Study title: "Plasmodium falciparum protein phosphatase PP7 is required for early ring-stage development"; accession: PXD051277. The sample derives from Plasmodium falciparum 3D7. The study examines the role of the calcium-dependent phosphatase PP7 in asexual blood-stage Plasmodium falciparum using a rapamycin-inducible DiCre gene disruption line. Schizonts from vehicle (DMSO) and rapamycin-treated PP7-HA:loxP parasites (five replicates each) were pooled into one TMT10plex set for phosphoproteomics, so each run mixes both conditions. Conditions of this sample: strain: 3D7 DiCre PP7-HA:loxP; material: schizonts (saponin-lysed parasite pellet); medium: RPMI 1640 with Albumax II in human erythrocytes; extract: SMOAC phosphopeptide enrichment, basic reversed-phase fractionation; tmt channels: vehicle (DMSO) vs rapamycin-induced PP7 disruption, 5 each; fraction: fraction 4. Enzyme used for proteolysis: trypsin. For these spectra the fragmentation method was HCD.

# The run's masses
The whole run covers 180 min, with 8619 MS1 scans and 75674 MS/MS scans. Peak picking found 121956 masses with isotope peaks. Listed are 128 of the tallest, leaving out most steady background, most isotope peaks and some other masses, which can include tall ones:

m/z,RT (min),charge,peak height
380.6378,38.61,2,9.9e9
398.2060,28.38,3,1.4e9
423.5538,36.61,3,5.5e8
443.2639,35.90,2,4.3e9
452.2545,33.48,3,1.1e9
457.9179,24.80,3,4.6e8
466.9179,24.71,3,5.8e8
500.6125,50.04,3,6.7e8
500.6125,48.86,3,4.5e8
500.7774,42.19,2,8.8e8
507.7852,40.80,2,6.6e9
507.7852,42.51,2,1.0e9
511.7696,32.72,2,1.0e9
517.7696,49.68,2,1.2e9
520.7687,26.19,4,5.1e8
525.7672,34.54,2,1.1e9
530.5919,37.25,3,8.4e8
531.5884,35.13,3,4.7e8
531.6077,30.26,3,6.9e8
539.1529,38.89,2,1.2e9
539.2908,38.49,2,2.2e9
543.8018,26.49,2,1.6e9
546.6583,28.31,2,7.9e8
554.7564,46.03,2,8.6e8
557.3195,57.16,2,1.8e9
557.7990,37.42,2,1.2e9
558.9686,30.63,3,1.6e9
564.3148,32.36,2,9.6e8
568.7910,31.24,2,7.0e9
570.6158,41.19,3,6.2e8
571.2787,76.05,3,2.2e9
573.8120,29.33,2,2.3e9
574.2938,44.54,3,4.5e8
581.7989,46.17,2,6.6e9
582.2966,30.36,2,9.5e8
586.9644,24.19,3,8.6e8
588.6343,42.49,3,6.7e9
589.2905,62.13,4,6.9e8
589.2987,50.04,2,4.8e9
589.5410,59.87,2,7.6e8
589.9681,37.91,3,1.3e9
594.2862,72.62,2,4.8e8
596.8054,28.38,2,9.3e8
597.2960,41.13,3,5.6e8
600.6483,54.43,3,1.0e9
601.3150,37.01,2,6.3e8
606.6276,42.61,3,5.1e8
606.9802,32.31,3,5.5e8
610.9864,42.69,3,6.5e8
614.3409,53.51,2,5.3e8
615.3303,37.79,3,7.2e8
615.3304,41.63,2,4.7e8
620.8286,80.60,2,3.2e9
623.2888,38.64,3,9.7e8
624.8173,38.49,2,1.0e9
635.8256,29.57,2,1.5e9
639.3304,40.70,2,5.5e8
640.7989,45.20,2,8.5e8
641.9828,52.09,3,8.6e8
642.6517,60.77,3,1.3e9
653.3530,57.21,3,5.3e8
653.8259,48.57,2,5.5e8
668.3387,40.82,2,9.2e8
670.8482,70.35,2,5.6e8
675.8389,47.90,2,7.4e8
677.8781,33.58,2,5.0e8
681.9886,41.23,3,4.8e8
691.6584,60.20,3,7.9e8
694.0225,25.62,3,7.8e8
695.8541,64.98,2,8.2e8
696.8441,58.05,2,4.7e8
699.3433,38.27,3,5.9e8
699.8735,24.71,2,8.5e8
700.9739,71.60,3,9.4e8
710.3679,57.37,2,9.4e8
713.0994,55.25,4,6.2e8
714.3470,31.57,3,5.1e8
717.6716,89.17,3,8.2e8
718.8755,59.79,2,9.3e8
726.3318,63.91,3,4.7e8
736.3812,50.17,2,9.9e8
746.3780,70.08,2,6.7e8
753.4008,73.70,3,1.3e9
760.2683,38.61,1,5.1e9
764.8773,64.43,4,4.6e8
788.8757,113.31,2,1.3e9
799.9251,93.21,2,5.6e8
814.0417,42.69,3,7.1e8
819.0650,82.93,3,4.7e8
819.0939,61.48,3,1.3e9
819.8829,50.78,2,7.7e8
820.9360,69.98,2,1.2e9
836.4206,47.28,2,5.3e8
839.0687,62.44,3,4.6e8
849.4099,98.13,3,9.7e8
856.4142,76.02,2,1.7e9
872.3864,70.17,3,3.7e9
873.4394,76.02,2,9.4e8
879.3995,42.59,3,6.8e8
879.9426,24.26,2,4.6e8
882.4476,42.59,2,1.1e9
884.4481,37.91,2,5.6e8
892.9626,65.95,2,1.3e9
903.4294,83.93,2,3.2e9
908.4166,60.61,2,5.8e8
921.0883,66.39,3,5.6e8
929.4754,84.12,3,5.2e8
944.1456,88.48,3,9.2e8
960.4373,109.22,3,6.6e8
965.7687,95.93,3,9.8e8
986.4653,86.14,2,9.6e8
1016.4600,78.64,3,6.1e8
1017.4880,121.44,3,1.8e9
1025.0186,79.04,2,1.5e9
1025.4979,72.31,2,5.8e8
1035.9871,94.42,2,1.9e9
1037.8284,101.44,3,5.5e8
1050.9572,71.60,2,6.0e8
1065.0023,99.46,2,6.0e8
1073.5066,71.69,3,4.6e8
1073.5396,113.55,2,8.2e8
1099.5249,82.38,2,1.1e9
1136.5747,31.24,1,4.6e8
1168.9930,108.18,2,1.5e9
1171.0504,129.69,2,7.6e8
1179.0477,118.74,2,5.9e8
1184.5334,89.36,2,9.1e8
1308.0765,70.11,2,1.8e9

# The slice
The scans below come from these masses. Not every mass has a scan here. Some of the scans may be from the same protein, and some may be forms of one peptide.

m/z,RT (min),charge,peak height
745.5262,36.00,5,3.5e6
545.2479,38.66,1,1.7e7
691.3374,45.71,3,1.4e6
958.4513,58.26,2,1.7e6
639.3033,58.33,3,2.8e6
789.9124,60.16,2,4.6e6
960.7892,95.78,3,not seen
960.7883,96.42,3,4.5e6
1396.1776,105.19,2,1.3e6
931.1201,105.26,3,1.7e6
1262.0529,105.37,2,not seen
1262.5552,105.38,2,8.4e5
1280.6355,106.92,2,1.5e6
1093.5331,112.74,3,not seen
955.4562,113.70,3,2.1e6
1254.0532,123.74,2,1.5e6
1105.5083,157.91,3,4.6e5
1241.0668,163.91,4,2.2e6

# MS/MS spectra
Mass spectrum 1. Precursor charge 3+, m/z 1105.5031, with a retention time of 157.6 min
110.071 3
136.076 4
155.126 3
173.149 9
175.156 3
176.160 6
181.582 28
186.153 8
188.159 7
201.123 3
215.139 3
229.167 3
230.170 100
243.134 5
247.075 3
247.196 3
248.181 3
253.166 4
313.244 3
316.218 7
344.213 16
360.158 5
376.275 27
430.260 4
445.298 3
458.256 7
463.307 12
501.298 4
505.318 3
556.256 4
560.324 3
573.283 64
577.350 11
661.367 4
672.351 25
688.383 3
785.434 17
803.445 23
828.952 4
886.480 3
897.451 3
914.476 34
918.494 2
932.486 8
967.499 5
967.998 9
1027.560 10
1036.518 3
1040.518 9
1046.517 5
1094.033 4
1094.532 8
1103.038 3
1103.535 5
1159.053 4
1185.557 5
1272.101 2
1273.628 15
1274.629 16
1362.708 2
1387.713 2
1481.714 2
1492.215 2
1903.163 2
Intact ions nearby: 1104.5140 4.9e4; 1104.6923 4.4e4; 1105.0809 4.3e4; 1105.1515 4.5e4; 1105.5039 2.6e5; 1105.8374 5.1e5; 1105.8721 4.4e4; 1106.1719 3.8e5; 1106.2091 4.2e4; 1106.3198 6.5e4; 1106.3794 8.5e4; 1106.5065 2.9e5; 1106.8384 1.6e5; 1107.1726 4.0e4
Suggested sequence: [+229.1629]-NNDVLEIMDIIRYDS[+79.9663]S[+79.9663]DEPENSK[+229.1629]
Confidence: 90%
Runners-up: [+229.1629]-NNDVLEIMDIIRY[+79.9663]DSS[+79.9663]DEPENSK[+229.1629] (5%); [+229.1629]-NNDVLEIMDIIRY[+79.9663]DS[+79.9663]SDEPENSK[+229.1629] (5%)
The site of the modification is ambiguous.
Labelled peaks (top candidate):
mz,ion
230.170,intact tag
573.283,b3+
914.476,b6+
376.275,y1+
672.351,b4+
803.445,y5+
785.434,b5+
344.213,b1+
1274.629,b9+ isotope
1273.628,b9+
463.307,y2+
577.350,y3+
1027.560,b7+
967.998,b14++ isotope
932.486,y6+
316.218,a1+
458.256,b2+
243.134,LE internal
967.499,b14++
360.158,IMD internal
430.260,a2+
556.256,b3-NH3+
136.076,imm(Y)
897.451,b6-NH3+
886.480,a6+
445.298,y2-H2O+
560.324,y3-NH3+
215.139,LE-CO internal
688.383,y4-H2O+
247.075,MD internal

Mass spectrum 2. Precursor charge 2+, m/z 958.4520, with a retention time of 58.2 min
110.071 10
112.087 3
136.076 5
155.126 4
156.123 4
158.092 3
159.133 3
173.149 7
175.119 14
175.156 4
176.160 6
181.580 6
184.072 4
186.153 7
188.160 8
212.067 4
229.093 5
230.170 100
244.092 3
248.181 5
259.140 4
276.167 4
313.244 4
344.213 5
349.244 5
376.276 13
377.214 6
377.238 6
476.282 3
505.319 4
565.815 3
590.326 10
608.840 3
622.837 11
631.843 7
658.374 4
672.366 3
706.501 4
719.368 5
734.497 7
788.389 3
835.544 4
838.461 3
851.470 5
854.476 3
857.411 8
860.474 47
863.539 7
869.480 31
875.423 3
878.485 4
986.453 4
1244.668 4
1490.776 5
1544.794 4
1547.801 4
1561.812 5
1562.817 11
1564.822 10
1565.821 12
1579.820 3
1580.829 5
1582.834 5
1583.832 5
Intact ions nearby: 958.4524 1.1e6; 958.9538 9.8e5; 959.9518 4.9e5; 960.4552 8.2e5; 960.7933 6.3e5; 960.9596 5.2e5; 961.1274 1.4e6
Suggested sequence: [+229.1629]-FK[+229.1629]ES[+79.9663]S[+79.9663]ENVTTR
Confidence: 99%
Labelled peaks:
mz,ion
230.170,intact tag
175.119,y1+
590.326,y5+
863.539,b3+
734.497,b2+
377.238,b1+
377.214,y3+
349.244,a1+
719.368,y6+
259.140,y2-NH3+
706.501,a2+
835.544,a3+
276.167,y2+
476.282,y4+
158.092,y1-NH3+
788.389,y7-H3PO4+
112.087,imm(R-NH3)

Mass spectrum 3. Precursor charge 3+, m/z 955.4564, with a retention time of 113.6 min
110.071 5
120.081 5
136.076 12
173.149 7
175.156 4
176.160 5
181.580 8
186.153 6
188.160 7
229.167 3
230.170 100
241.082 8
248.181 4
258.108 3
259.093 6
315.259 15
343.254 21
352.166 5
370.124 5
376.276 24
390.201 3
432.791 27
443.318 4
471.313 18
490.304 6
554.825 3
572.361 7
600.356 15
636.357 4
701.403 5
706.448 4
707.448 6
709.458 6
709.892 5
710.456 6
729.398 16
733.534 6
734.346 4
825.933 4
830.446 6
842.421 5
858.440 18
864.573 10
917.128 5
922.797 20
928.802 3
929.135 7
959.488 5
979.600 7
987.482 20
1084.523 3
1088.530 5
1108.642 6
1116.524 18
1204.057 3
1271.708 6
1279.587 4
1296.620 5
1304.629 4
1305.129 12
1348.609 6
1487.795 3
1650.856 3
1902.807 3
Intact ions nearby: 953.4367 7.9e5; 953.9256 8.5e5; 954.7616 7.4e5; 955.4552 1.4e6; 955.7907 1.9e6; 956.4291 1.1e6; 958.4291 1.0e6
Suggested sequence: [+229.1629]-LQEEEEEYS[+79.9663]FYEDMK[+229.1629]K[+229.1629]
Confidence: 99%
Labelled peaks:
mz,ion
230.170,intact tag
432.791,y3++
376.276,y1+
343.254,b1+
922.797,p-H3PO4+++
987.482,b6+
1116.524,b7+
858.440,b5+
471.313,b2+
729.398,b4+
315.259,a1+
600.356,b3+
136.076,imm(Y)
864.573,y3+
241.082,EE-H2O internal
979.600,y4+
572.361,a3+
1348.609,b9-H3PO4+
830.446,a5+
1108.642,y5+
1271.708,y6+
490.304,y4++
259.093,EE internal
733.534,y2+
701.403,a4+
959.488,a6+
1088.530,a7+
709.892,y7++
120.081,imm(F)
443.318,a2+
636.357,y6++
825.933,y9-H3PO4++
1279.587,b8+
1902.807,b13-H3PO4+
1650.856,y9-H3PO4+
258.108,QE internal
1487.795,y8-H3PO4+
554.825,y5++

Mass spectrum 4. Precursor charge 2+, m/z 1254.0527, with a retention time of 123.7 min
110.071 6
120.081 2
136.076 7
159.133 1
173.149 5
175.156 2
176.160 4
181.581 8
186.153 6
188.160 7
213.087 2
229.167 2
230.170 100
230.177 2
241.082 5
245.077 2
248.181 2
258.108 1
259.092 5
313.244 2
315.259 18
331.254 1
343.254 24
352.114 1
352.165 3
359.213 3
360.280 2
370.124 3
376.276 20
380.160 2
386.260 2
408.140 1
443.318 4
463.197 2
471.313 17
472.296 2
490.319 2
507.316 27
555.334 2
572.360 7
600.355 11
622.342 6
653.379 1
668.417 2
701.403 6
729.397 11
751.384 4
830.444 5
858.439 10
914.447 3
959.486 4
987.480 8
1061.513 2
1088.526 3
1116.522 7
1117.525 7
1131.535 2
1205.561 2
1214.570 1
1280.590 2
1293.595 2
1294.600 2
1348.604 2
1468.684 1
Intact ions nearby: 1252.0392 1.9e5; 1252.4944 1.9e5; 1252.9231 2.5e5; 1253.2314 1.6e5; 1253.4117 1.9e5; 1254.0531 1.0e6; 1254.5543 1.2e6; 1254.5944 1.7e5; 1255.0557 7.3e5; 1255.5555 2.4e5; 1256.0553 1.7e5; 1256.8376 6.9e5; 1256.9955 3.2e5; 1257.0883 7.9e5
Against scan 3, this peptide measures about 357.26 Da lighter. Shared peaks include scan 3's b1+, b2+, b3+, b4+, b5+, b6+, b7+ and y1+. Moved by the same mass: scan 3's y3+ to 507.316 (y2+ here), y4+ to 622.342 (y3+ here), y5+ to 751.384 (y4+ here), y6+ to 914.447 (y5+ here).
Suggested sequence: [+229.1629]-LQEEEEEYS[+79.9663]FYEDMK[+229.1629]
Confidence: 98%
Labelled peaks:
mz,ion
230.170,intact tag
507.316,y2+
343.254,b1+
376.276,y1+
315.259,a1+
471.313,b2+
600.355,b3+
729.397,b4+
858.439,b5+
987.480,b6+
572.360,a3+
136.076,imm(Y)
1117.525,b7+ isotope
1116.522,b7+
701.403,a4+
622.342,y3+
241.082,EE-H2O internal
830.444,a5+
259.092,EE internal
959.486,a6+
751.384,y4+
443.318,a2+
914.447,y5+
1088.526,a7+
120.081,imm(F)
1294.600,y8-H3PO4+ isotope
1348.604,b9-H3PO4+
1293.595,y8-H3PO4+
245.077,ED internal
1061.513,y6+
408.140,YED internal
258.108,QE internal

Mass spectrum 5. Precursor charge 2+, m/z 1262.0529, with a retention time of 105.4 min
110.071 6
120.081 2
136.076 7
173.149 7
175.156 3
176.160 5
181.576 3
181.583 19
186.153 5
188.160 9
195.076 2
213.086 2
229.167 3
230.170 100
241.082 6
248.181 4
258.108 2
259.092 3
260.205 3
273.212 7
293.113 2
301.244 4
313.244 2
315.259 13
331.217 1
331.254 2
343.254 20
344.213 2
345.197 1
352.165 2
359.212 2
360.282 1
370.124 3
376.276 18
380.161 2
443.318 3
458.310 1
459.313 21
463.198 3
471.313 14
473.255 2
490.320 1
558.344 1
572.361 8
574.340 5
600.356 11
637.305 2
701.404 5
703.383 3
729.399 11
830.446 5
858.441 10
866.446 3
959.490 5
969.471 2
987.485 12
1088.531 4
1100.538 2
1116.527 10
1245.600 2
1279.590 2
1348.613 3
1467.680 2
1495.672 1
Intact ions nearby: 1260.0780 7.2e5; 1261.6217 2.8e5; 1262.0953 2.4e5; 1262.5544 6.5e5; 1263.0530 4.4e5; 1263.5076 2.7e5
Relative to scan 4, this peptide measures about 16.00 Da heavier. Shared peaks include that scan's b1+, b2+, b3+, b4+, b5+, b6+, b7+ and y1+.
Suggested sequence: [+229.1629]-LQEEEEEYS[+79.9663]FYEDM[+15.9949]K[+229.1629]
Confidence: 60%
Runners-up: [+229.1629]-LQEEEEEYSFY[+79.9663]EDM[+15.9949]K[+229.1629] (35%)
The site of the modification is ambiguous.
Labelled peaks (top candidate):
mz,ion
230.170,intact tag
459.313,y2-CH4SO+
343.254,b1+
376.276,y1+
471.313,b2+
315.259,a1+
987.485,b6+
600.356,b3+
729.399,b4+
858.441,b5+
1116.527,b7+
572.361,a3+
136.076,imm(Y)
701.404,a4+
830.446,a5+
574.340,y3-CH4SO+
959.490,a6+
1088.531,a7+
866.446,y5-CH4SO+
443.318,a2+
703.383,y4-CH4SO+
1348.613,b9-H3PO4+
120.081,imm(F)
1279.590,b8+
969.471,b6-H2O+
1495.672,b10-H3PO4+

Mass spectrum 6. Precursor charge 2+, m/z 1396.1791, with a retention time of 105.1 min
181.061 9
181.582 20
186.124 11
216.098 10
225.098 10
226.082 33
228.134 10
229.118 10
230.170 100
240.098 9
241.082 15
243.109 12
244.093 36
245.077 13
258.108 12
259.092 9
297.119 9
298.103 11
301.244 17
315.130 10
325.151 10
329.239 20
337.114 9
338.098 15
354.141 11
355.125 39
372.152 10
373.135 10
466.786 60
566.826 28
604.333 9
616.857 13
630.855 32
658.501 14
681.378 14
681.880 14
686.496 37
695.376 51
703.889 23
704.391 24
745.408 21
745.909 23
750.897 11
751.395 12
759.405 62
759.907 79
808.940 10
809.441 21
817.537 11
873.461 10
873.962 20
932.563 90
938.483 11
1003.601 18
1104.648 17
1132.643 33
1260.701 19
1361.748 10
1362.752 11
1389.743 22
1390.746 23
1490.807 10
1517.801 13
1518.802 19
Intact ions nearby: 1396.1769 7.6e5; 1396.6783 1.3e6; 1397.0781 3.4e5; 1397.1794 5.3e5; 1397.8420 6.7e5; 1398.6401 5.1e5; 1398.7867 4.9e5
Suggested sequence: [+229.1629]-VK[+229.1629]MDAEQEQVEENVQNEANE
Confidence: 99%
Labelled peaks:
mz,ion
230.170,intact tag
932.563,b4+
355.125,EEN-H2O internal
686.496,b2+
244.093,y2-H2O+
1132.643,b6+
1390.746,b8+ isotope
1389.743,b8+
873.962,b11++ isotope
329.239,b1+
1518.802,b9+ isotope
1260.701,b7+
1003.601,b5+
301.244,a1+
1104.648,a6+
658.501,a2+
1517.801,b9+
245.077,y2-NH3+
1362.752,a8+ isotope
817.537,b3+
354.141,QNE-H2O internal
373.135,EEN internal
808.940,b10++
873.461,b11++
315.130,y3-H2O+
372.152,QNE internal
1361.748,a8+
604.333,K[+229.1629]MD internal

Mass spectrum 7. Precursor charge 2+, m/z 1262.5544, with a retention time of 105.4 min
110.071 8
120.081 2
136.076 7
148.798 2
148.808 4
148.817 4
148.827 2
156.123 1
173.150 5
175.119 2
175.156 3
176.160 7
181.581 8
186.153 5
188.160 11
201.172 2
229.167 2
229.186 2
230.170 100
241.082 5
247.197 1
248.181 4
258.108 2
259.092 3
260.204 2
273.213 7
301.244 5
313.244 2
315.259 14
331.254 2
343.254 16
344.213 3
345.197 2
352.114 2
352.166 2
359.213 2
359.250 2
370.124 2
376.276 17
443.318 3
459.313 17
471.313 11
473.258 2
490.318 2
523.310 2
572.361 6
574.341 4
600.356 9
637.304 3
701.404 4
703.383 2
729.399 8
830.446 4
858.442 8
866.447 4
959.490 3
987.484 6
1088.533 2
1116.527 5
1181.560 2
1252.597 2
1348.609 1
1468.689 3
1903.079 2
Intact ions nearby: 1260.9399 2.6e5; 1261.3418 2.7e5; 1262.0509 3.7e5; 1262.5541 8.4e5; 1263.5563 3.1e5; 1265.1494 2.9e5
Suggested sequence: [+229.1629]-LQEEEEEYS[+79.9663]FYEDM[+15.9949]K[+229.1629] isolated at M+1
Confidence: 50%
Runners-up: [+229.1629]-LQEEEEEYSFY[+79.9663]EDM[+15.9949]K[+229.1629] isolated at M+1 (35%); other (15%)
The site of the modification is ambiguous.
Labelled peaks (top candidate):
mz,ion
230.170,intact tag
459.313,y2-CH4SO+
376.276,y1+
343.254,b1+
315.259,a1+
471.313,b2+
600.356,b3+
729.399,b4+
858.442,b5+
136.076,imm(Y)
987.484,b6+
572.361,a3+
1116.527,b7+
830.446,a5+
701.404,a4+
574.341,y3-CH4SO+
866.447,y5-CH4SO+
959.490,a6+
443.318,a2+
703.383,y4-CH4SO+
1088.533,a7+
523.310,y2+
359.250,y1-NH3+
120.081,imm(F)
1348.609,b9-H3PO4+

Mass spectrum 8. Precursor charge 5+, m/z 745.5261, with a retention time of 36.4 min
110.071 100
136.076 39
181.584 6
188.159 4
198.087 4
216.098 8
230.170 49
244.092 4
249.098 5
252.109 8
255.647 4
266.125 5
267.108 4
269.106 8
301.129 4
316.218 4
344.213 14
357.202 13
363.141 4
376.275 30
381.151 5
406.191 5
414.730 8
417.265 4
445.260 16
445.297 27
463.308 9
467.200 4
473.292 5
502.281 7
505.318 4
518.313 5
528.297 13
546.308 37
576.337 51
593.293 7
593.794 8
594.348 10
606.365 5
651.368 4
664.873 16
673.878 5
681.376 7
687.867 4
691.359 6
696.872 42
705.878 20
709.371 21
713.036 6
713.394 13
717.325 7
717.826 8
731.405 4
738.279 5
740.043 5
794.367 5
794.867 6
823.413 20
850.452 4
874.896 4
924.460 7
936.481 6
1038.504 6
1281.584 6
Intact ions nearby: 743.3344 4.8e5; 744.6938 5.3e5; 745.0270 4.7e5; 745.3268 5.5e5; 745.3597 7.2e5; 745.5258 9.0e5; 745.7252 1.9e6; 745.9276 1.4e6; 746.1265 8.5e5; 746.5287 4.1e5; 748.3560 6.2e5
Suggested sequence: [+229.1629]-NTTYNTNNEHNTNQYHQDNENHHMS[+79.9663]K[+229.1629]
Confidence: 99%
Labelled peaks:
mz,ion
110.071,imm(H)
576.337,y3-H3PO4+
230.170,intact tag
136.076,imm(Y)
546.308,b3+
376.275,y1+
445.297,y2-H3PO4+
709.371,b4+
823.413,b5+
445.260,b2+
344.213,b1+
357.202,y4-H3PO4++
713.394,y4-H3PO4+
528.297,b3-H2O+
269.106,HM internal
216.098,NT internal
252.109,HN internal
681.376,a4+
924.460,b6+
691.359,b4-H2O+
1038.504,b7+
1281.584,b9+
794.867,y11-H3PO4++ isotope
518.313,a3+
249.098,EH-H2O internal
266.125,HQ internal
794.367,y11-H3PO4++
406.191,y4++
381.151,NEH internal
267.108,EH internal
417.265,a2+
850.452,y5-H3PO4+
198.087,NT-H2O internal
363.141,NEH-H2O internal
467.200,HNTN internal
316.218,a1+
244.092,NE internal
301.129,YH internal

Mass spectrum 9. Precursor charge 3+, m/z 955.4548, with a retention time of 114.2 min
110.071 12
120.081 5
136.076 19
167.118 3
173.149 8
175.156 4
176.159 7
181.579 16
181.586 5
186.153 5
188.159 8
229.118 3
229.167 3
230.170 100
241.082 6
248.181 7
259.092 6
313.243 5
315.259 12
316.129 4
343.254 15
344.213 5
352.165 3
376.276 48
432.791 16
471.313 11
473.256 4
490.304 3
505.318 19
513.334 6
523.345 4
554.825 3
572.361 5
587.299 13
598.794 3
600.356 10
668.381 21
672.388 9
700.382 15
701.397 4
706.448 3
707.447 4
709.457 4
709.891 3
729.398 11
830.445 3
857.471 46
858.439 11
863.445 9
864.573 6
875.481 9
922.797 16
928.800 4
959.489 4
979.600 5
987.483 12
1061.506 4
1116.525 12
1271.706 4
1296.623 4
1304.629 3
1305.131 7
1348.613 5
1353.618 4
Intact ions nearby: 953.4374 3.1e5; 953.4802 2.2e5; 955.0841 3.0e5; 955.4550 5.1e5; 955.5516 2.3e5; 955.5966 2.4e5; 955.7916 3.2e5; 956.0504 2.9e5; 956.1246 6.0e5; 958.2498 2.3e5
The same precursor as scan 3. Recurring here: that scan's y1+, y3+, y3++, y4+, y4++, y5++, y6+ and y7++.
Suggested sequence: [+229.1629]-LQEEEEEYS[+79.9663]FYEDMK[+229.1629]K[+229.1629]
Confidence: 90%
Runners-up: [+229.1629]-LQEEEEEY[+79.9663]SFYEDMK[+229.1629]K[+229.1629] (10%)
The site of the modification is ambiguous.
Labelled peaks (top candidate):
mz,ion
230.170,intact tag
376.276,y1+
136.076,imm(Y)
922.797,p-H3PO4+++
432.791,y3++
343.254,b1+
987.483,b6+
1116.525,b7+
315.259,a1+
858.439,b5+
729.398,b4+
471.313,b2+
600.356,b3+
864.573,y3+
979.600,y4+
1348.613,b9-H3PO4+
120.081,imm(F)
572.361,a3+
1271.706,y6+
959.489,a6+
830.445,a5+
554.825,y5++
709.891,y7++
490.304,y4++

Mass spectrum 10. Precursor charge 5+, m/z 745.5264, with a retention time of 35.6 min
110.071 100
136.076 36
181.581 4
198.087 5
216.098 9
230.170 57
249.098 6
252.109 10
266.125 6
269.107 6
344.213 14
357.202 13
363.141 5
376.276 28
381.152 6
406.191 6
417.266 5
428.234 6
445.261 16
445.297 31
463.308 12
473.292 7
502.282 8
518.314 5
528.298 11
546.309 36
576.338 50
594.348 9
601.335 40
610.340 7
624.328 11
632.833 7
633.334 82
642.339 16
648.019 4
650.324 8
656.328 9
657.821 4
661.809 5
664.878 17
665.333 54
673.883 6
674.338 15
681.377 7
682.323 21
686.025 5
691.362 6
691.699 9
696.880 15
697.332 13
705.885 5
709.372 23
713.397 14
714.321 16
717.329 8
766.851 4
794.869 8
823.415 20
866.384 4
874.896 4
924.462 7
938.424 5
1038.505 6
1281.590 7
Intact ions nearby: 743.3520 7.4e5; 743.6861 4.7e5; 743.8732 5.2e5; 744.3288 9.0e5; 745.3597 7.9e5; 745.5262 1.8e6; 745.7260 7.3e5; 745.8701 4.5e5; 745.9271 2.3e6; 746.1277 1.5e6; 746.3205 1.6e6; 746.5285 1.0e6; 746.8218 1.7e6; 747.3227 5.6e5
The same precursor as scan 8. Recurring here: scan 8's b3+, b4+, b5+, b6+, b7+, b9+, y1+ and y4++.
Suggested sequence: [+229.1629]-NTTYNTNNEHNTNQYHQDNENHHMS[+79.9663]K[+229.1629]
Confidence: 99%
Labelled peaks:
mz,ion
110.071,imm(H)
230.170,intact tag
576.338,y3-H3PO4+
546.309,b3+
136.076,imm(Y)
445.297,y2-H3PO4+
376.276,y1+
709.372,b4+
823.415,b5+
445.261,b2+
344.213,b1+
713.397,y4-H3PO4+
357.202,y4-H3PO4++
528.298,b3-H2O+
252.109,HN internal
216.098,NT internal
681.377,a4+
924.462,b6+
1281.590,b9+
1038.505,b7+
406.191,y4++
381.152,NEH internal
691.362,b4-H2O+
266.125,HQ internal
269.107,HM internal
428.234,b2-NH3+
518.314,a3+
363.141,NEH-H2O internal
417.266,a2+
661.809,y9-H3PO4++
198.087,NT-H2O internal
938.424,b14++
766.851,b11++

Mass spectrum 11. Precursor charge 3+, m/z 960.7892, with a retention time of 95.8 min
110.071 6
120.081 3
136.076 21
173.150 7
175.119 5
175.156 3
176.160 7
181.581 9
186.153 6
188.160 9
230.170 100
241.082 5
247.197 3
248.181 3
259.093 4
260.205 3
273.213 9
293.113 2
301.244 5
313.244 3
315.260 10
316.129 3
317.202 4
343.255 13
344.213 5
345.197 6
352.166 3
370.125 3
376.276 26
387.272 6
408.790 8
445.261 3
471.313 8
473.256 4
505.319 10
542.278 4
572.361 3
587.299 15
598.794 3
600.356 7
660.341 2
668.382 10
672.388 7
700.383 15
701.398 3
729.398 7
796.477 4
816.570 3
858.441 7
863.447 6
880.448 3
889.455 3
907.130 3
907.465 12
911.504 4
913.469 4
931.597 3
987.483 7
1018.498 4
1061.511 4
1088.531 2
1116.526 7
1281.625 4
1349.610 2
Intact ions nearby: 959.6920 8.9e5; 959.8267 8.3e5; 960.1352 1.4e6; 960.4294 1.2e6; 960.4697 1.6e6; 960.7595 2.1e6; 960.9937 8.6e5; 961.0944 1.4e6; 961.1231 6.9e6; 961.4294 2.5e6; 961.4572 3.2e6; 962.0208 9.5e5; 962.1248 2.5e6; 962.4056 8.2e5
Suggested sequence: [+229.1629]-LQEEEEEYSFY[+79.9663]EDM[+15.9949]K[+229.1629]K[+229.1629]
Confidence: 40%
Runners-up: [+229.1629]-LQEEEEEYS[+79.9663]FYEDM[+15.9949]K[+229.1629]K[+229.1629] (40%); [+229.1629]-LQEEEEEY[+79.9663]SFYEDM[+15.9949]K[+229.1629]K[+229.1629] (20%)
The site of the modification is ambiguous.
Labelled peaks (top candidate):
mz,ion
230.170,intact tag
376.276,y1+
136.076,imm(Y)
343.255,b1+
315.260,a1+
471.313,b2+
987.483,b6+
858.441,b5+
600.356,b3+
729.398,b4+
1116.526,b7+
572.361,a3+
120.081,imm(F)
816.570,y3-CH4SO+
931.597,y4-CH4SO+
1088.531,a7+

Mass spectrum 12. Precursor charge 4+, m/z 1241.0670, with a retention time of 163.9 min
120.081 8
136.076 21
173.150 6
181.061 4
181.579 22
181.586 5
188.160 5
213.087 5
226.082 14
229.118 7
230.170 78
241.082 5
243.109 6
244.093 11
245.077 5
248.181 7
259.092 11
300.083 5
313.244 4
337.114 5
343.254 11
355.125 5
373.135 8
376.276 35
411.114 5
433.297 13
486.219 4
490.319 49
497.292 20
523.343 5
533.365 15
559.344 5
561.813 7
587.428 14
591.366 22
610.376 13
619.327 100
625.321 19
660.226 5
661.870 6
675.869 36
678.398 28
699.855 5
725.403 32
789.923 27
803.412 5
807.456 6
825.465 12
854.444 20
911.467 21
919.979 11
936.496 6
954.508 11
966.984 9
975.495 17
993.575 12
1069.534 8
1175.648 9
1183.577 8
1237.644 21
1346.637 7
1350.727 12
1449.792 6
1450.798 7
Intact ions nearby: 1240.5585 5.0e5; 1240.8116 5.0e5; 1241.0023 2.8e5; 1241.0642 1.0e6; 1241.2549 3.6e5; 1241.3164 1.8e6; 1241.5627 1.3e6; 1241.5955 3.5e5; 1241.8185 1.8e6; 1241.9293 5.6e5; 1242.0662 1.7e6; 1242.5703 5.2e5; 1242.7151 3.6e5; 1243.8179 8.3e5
Suggested sequence: [+229.1629]-K[+229.1629]YQDEDIVEENQILNEELYS[+79.9663]QDS[+79.9663]DVYNDEFSTGGK[+229.1629]
Confidence: 45%
Runners-up: [+229.1629]-K[+229.1629]YQDEDIVEENQILNEELY[+79.9663]SQDS[+79.9663]DVYNDEFSTGGK[+229.1629] (25%); [+229.1629]-K[+229.1629]YQDEDIVEENQILNEELY[+79.9663]S[+79.9663]QDSDVYNDEFSTGGK[+229.1629] (25%)
The site of the modification is ambiguous.
Labelled peaks (top candidate):
mz,ion
619.327,b6++
230.170,intact tag
490.319,y3+
675.869,b7++
376.276,y1+
725.403,b8++
678.398,y5+
789.923,b9++
591.366,y4+
1237.644,b6+
911.467,b11++
136.076,imm(Y)
854.444,b10++
497.292,b4++
975.495,b12++
587.428,b1+
433.297,y2+
993.575,b4+
1350.727,b7+
825.465,y6+
244.093,QD internal
259.092,EE internal
954.508,y7+
966.984,b12-NH3++
1183.577,y9+
120.081,imm(F)
1069.534,y8+
373.135,QDE internal
561.813,b5++
1346.637,y10+
1450.798,b8+ isotope
229.118,DI internal
1449.792,b8+
807.456,y6-H2O+
243.109,NQ internal
936.496,y7-H2O+
245.077,DE internal
355.125,QDE-H2O internal
241.082,EE-H2O internal
486.219,LNEE internal

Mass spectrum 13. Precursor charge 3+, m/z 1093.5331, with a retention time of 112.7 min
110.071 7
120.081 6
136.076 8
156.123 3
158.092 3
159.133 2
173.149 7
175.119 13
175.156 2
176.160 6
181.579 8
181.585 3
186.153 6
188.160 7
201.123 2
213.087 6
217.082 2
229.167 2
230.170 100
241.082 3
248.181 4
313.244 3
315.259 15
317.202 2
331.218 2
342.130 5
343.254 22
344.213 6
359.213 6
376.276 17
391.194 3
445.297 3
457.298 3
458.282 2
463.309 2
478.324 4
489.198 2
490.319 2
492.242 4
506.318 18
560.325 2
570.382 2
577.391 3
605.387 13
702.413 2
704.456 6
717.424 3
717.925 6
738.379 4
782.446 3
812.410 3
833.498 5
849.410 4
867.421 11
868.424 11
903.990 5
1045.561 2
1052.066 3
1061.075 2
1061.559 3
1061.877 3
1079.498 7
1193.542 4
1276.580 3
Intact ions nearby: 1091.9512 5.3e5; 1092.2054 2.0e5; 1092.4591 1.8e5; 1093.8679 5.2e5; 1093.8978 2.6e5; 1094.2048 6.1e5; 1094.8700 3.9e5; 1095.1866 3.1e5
Suggested sequence: [+229.1629]-LYVVEQK[+229.1629]DEENVT[+79.9663]NPDEFVTSER
Confidence: 99%
Labelled peaks:
mz,ion
230.170,intact tag
343.254,b1+
506.318,b2+
315.259,a1+
175.119,y1+
605.387,b3+
868.424,y7+ isotope
867.421,y7+
136.076,imm(Y)
1079.498,y9+
120.081,imm(F)
704.456,b4+
717.925,b8++ isotope
342.130,PDE internal
833.498,b5+
738.379,y6+
478.324,a2+
492.242,y4+
849.410,y7-H2O+
1193.542,y10+
577.391,a3+
717.424,b8++
391.194,y3+
1276.580,y11-H3PO4+
158.092,y1-NH3+
489.198,PDEF internal

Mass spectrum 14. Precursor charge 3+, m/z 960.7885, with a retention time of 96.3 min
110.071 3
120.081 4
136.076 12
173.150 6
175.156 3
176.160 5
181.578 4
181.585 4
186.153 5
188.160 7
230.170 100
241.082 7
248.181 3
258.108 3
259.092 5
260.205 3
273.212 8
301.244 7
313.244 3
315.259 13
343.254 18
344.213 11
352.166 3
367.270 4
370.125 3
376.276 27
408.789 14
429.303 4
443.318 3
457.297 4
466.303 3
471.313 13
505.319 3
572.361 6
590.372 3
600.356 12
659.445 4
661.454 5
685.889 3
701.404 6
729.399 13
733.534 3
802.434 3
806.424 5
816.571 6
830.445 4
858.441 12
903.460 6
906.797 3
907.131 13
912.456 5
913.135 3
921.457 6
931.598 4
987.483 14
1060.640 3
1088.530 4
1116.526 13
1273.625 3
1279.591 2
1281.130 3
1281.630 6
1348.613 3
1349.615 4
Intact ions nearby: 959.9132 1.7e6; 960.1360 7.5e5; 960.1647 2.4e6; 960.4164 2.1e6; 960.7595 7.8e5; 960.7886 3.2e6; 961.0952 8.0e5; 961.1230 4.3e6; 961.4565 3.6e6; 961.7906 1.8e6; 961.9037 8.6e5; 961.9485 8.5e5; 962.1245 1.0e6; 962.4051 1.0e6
Compared with scan 3, the neutral mass is about 16.00 Da heavier. Recurring here: scan 3's b3+, b4+, b5+, b6+, b7+, b8+, y1+ and y2+.
Suggested sequence: [+229.1629]-LQEEEEEYS[+79.9663]FYEDM[+15.9949]K[+229.1629]K[+229.1629]
Confidence: 50%
Runners-up: [+229.1629]-LQEEEEEYSFY[+79.9663]EDM[+15.9949]K[+229.1629]K[+229.1629] (45%)
The site of the modification is ambiguous.
Labelled peaks (top candidate):
mz,ion
230.170,intact tag
376.276,y1+
343.254,b1+
987.483,b6+
471.313,b2+
1116.526,b7+
315.259,a1+
729.399,b4+
600.356,b3+
858.441,b5+
136.076,imm(Y)
816.571,y3-CH4SO+
572.361,a3+
701.404,a4+
1088.530,a7+
367.270,y2++
830.445,a5+
120.081,imm(F)
1349.615,b9-H3PO4+ isotope
931.598,y4-CH4SO+
443.318,a2+
1060.640,y5-CH4SO+
1348.613,b9-H3PO4+
733.534,y2+
1279.591,b8+

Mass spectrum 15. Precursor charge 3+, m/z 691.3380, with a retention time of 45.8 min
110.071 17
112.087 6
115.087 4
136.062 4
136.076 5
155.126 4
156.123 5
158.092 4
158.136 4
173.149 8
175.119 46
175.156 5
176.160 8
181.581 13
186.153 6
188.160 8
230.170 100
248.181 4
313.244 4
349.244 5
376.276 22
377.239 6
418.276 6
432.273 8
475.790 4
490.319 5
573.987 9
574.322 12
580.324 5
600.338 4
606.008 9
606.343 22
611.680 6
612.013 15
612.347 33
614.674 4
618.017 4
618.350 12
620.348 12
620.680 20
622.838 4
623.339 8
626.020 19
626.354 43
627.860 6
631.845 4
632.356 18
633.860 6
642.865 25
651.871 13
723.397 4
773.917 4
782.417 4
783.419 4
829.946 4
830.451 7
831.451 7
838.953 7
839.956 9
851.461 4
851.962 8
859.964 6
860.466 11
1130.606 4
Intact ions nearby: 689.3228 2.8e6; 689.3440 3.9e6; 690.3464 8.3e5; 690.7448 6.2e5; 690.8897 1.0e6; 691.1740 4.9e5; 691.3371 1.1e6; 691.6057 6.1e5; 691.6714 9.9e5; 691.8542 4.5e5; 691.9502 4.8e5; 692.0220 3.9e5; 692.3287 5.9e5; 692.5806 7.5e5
Suggested sequence: [+229.1629]-FK[+229.1629]ESS[+79.9663]ENVTT[+79.9663]RR
Confidence: 25%
Runners-up: [+229.1629]-FK[+229.1629]ESS[+79.9663]ENVT[+79.9663]TRR (15%); other (60%)
The site of the modification is ambiguous.
Labelled peaks (top candidate):
mz,ion
230.170,intact tag
175.119,y1+
432.273,b3++
112.087,imm(R-NH3)
377.239,b1+
349.244,a1+
158.092,y1-NH3+
475.790,b4++
631.845,b7-H3PO4++

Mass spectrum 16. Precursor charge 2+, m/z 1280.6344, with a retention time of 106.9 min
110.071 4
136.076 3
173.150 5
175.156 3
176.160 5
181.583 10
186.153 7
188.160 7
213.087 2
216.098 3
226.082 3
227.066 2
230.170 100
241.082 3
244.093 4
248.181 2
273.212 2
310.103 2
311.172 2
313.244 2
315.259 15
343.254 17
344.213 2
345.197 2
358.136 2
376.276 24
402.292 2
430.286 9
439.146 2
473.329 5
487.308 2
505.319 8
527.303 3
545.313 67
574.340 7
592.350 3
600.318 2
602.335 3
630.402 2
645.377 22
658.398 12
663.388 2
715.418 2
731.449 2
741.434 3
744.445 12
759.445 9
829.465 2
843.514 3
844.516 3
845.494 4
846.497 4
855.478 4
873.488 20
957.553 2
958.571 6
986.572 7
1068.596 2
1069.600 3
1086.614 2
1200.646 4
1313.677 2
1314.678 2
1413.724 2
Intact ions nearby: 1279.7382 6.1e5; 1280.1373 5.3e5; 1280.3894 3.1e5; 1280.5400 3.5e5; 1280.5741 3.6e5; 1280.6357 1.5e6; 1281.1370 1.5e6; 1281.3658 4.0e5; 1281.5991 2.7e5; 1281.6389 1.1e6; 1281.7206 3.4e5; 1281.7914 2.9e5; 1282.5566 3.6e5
Suggested sequence: [+229.1629]-ISDITNIM[+15.9949]EDQNVVAS[+79.9663]EK[+229.1629]
Confidence: 99%
Labelled peaks:
mz,ion
230.170,intact tag
545.313,b3+
376.276,y1+
645.377,y4-H3PO4+
873.488,b6+
343.254,b1+
315.259,a1+
744.445,y5-H3PO4+
658.398,b4+
759.445,b5+
430.286,b2+
505.319,y2+
986.572,b7+
574.340,y3-H3PO4+
958.571,a7+
846.497,a6+ isotope
1200.646,y9-H3PO4+
845.494,a6+
244.093,DQ internal
855.478,b6-H2O+
741.434,b5-H2O+
216.098,TN internal
843.514,y6-H3PO4+
527.303,b3-H2O+
1314.678,b10-CH4SO+ isotope
402.292,a2+
1313.677,b10-CH4SO+
731.449,a5+
957.553,y7-H3PO4+
358.136,DQN internal
487.308,y2-H2O+
630.402,a4+

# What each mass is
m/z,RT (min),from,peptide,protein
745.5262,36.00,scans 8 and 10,[+229.1629]-NTTYNTNNEHNTNQYHQDNENHHMS[+79.9663]K[+229.1629],"TFIIS central domain-containing protein, putative (Q8II85)"
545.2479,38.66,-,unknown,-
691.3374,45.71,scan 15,[+229.1629]-FK[+229.1629]ESS[+79.9663]ENVTT[+79.9663]RR (only a guess),"Protein phosphatase PPM5, putative (C0H4T6), if the peptide is right"
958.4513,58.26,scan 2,[+229.1629]-FK[+229.1629]ES[+79.9663]S[+79.9663]ENVTTR,"Protein phosphatase PPM5, putative (C0H4T6)"
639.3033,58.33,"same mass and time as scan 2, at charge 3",[+229.1629]-FK[+229.1629]ES[+79.9663]S[+79.9663]ENVTTR,"Protein phosphatase PPM5, putative (C0H4T6)"
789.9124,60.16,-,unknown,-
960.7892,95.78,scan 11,[+229.1629]-LQEEEEEYSFY[+79.9663]EDM[+15.9949]K[+229.1629]K[+229.1629] (site uncertain),"TFIIS central domain-containing protein, putative (Q8II85)"
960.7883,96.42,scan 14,[+229.1629]-LQEEEEEYS[+79.9663]FYEDM[+15.9949]K[+229.1629]K[+229.1629] (site uncertain),"TFIIS central domain-containing protein, putative (Q8II85)"
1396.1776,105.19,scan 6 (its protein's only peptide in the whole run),[+229.1629]-VK[+229.1629]MDAEQEQVEENVQNEANE,"Proteasome subunit alpha type-1, putative (Q8IK90) (rests on one peptide)"
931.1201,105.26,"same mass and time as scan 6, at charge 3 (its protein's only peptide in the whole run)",[+229.1629]-VK[+229.1629]MDAEQEQVEENVQNEANE,"Proteasome subunit alpha type-1, putative (Q8IK90) (rests on one peptide)"
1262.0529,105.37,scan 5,[+229.1629]-LQEEEEEYS[+79.9663]FYEDM[+15.9949]K[+229.1629] (site uncertain),"TFIIS central domain-containing protein, putative (Q8II85)"
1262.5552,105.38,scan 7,[+229.1629]-LQEEEEEYS[+79.9663]FYEDM[+15.9949]K[+229.1629] isolated at M+1 (site uncertain),"TFIIS central domain-containing protein, putative (Q8II85)"
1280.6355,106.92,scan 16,[+229.1629]-ISDITNIM[+15.9949]EDQNVVAS[+79.9663]EK[+229.1629],"TFIIS central domain-containing protein, putative (Q8II85)"
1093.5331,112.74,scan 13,[+229.1629]-LYVVEQK[+229.1629]DEENVT[+79.9663]NPDEFVTSER,"TFIIS central domain-containing protein, putative (Q8II85)"
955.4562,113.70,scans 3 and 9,[+229.1629]-LQEEEEEYS[+79.9663]FYEDMK[+229.1629]K[+229.1629],"TFIIS central domain-containing protein, putative (Q8II85)"
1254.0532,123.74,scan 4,[+229.1629]-LQEEEEEYS[+79.9663]FYEDMK[+229.1629],"TFIIS central domain-containing protein, putative (Q8II85)"
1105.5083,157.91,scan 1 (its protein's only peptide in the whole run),[+229.1629]-NNDVLEIMDIIRYDS[+79.9663]S[+79.9663]DEPENSK[+229.1629] (site uncertain),"DnaJ protein, putative (O96276) (rests on one peptide)"
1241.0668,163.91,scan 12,[+229.1629]-K[+229.1629]YQDEDIVEENQILNEELYS[+79.9663]QDS[+79.9663]DVYNDEFSTGGK[+229.1629] (site uncertain),"TFIIS central domain-containing protein, putative (Q8II85)"

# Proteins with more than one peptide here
- Scans 3, 4, 5, 7, 8, 9, 10, 11, 12, 13, 14 and 16: 6 peptides of TFIIS central domain-containing protein, putative (PF3D7_1127800, Q8II85). These scans cover residues 347-369, 816-833, 961-1010 and 1320-1345 of its 1420 residues.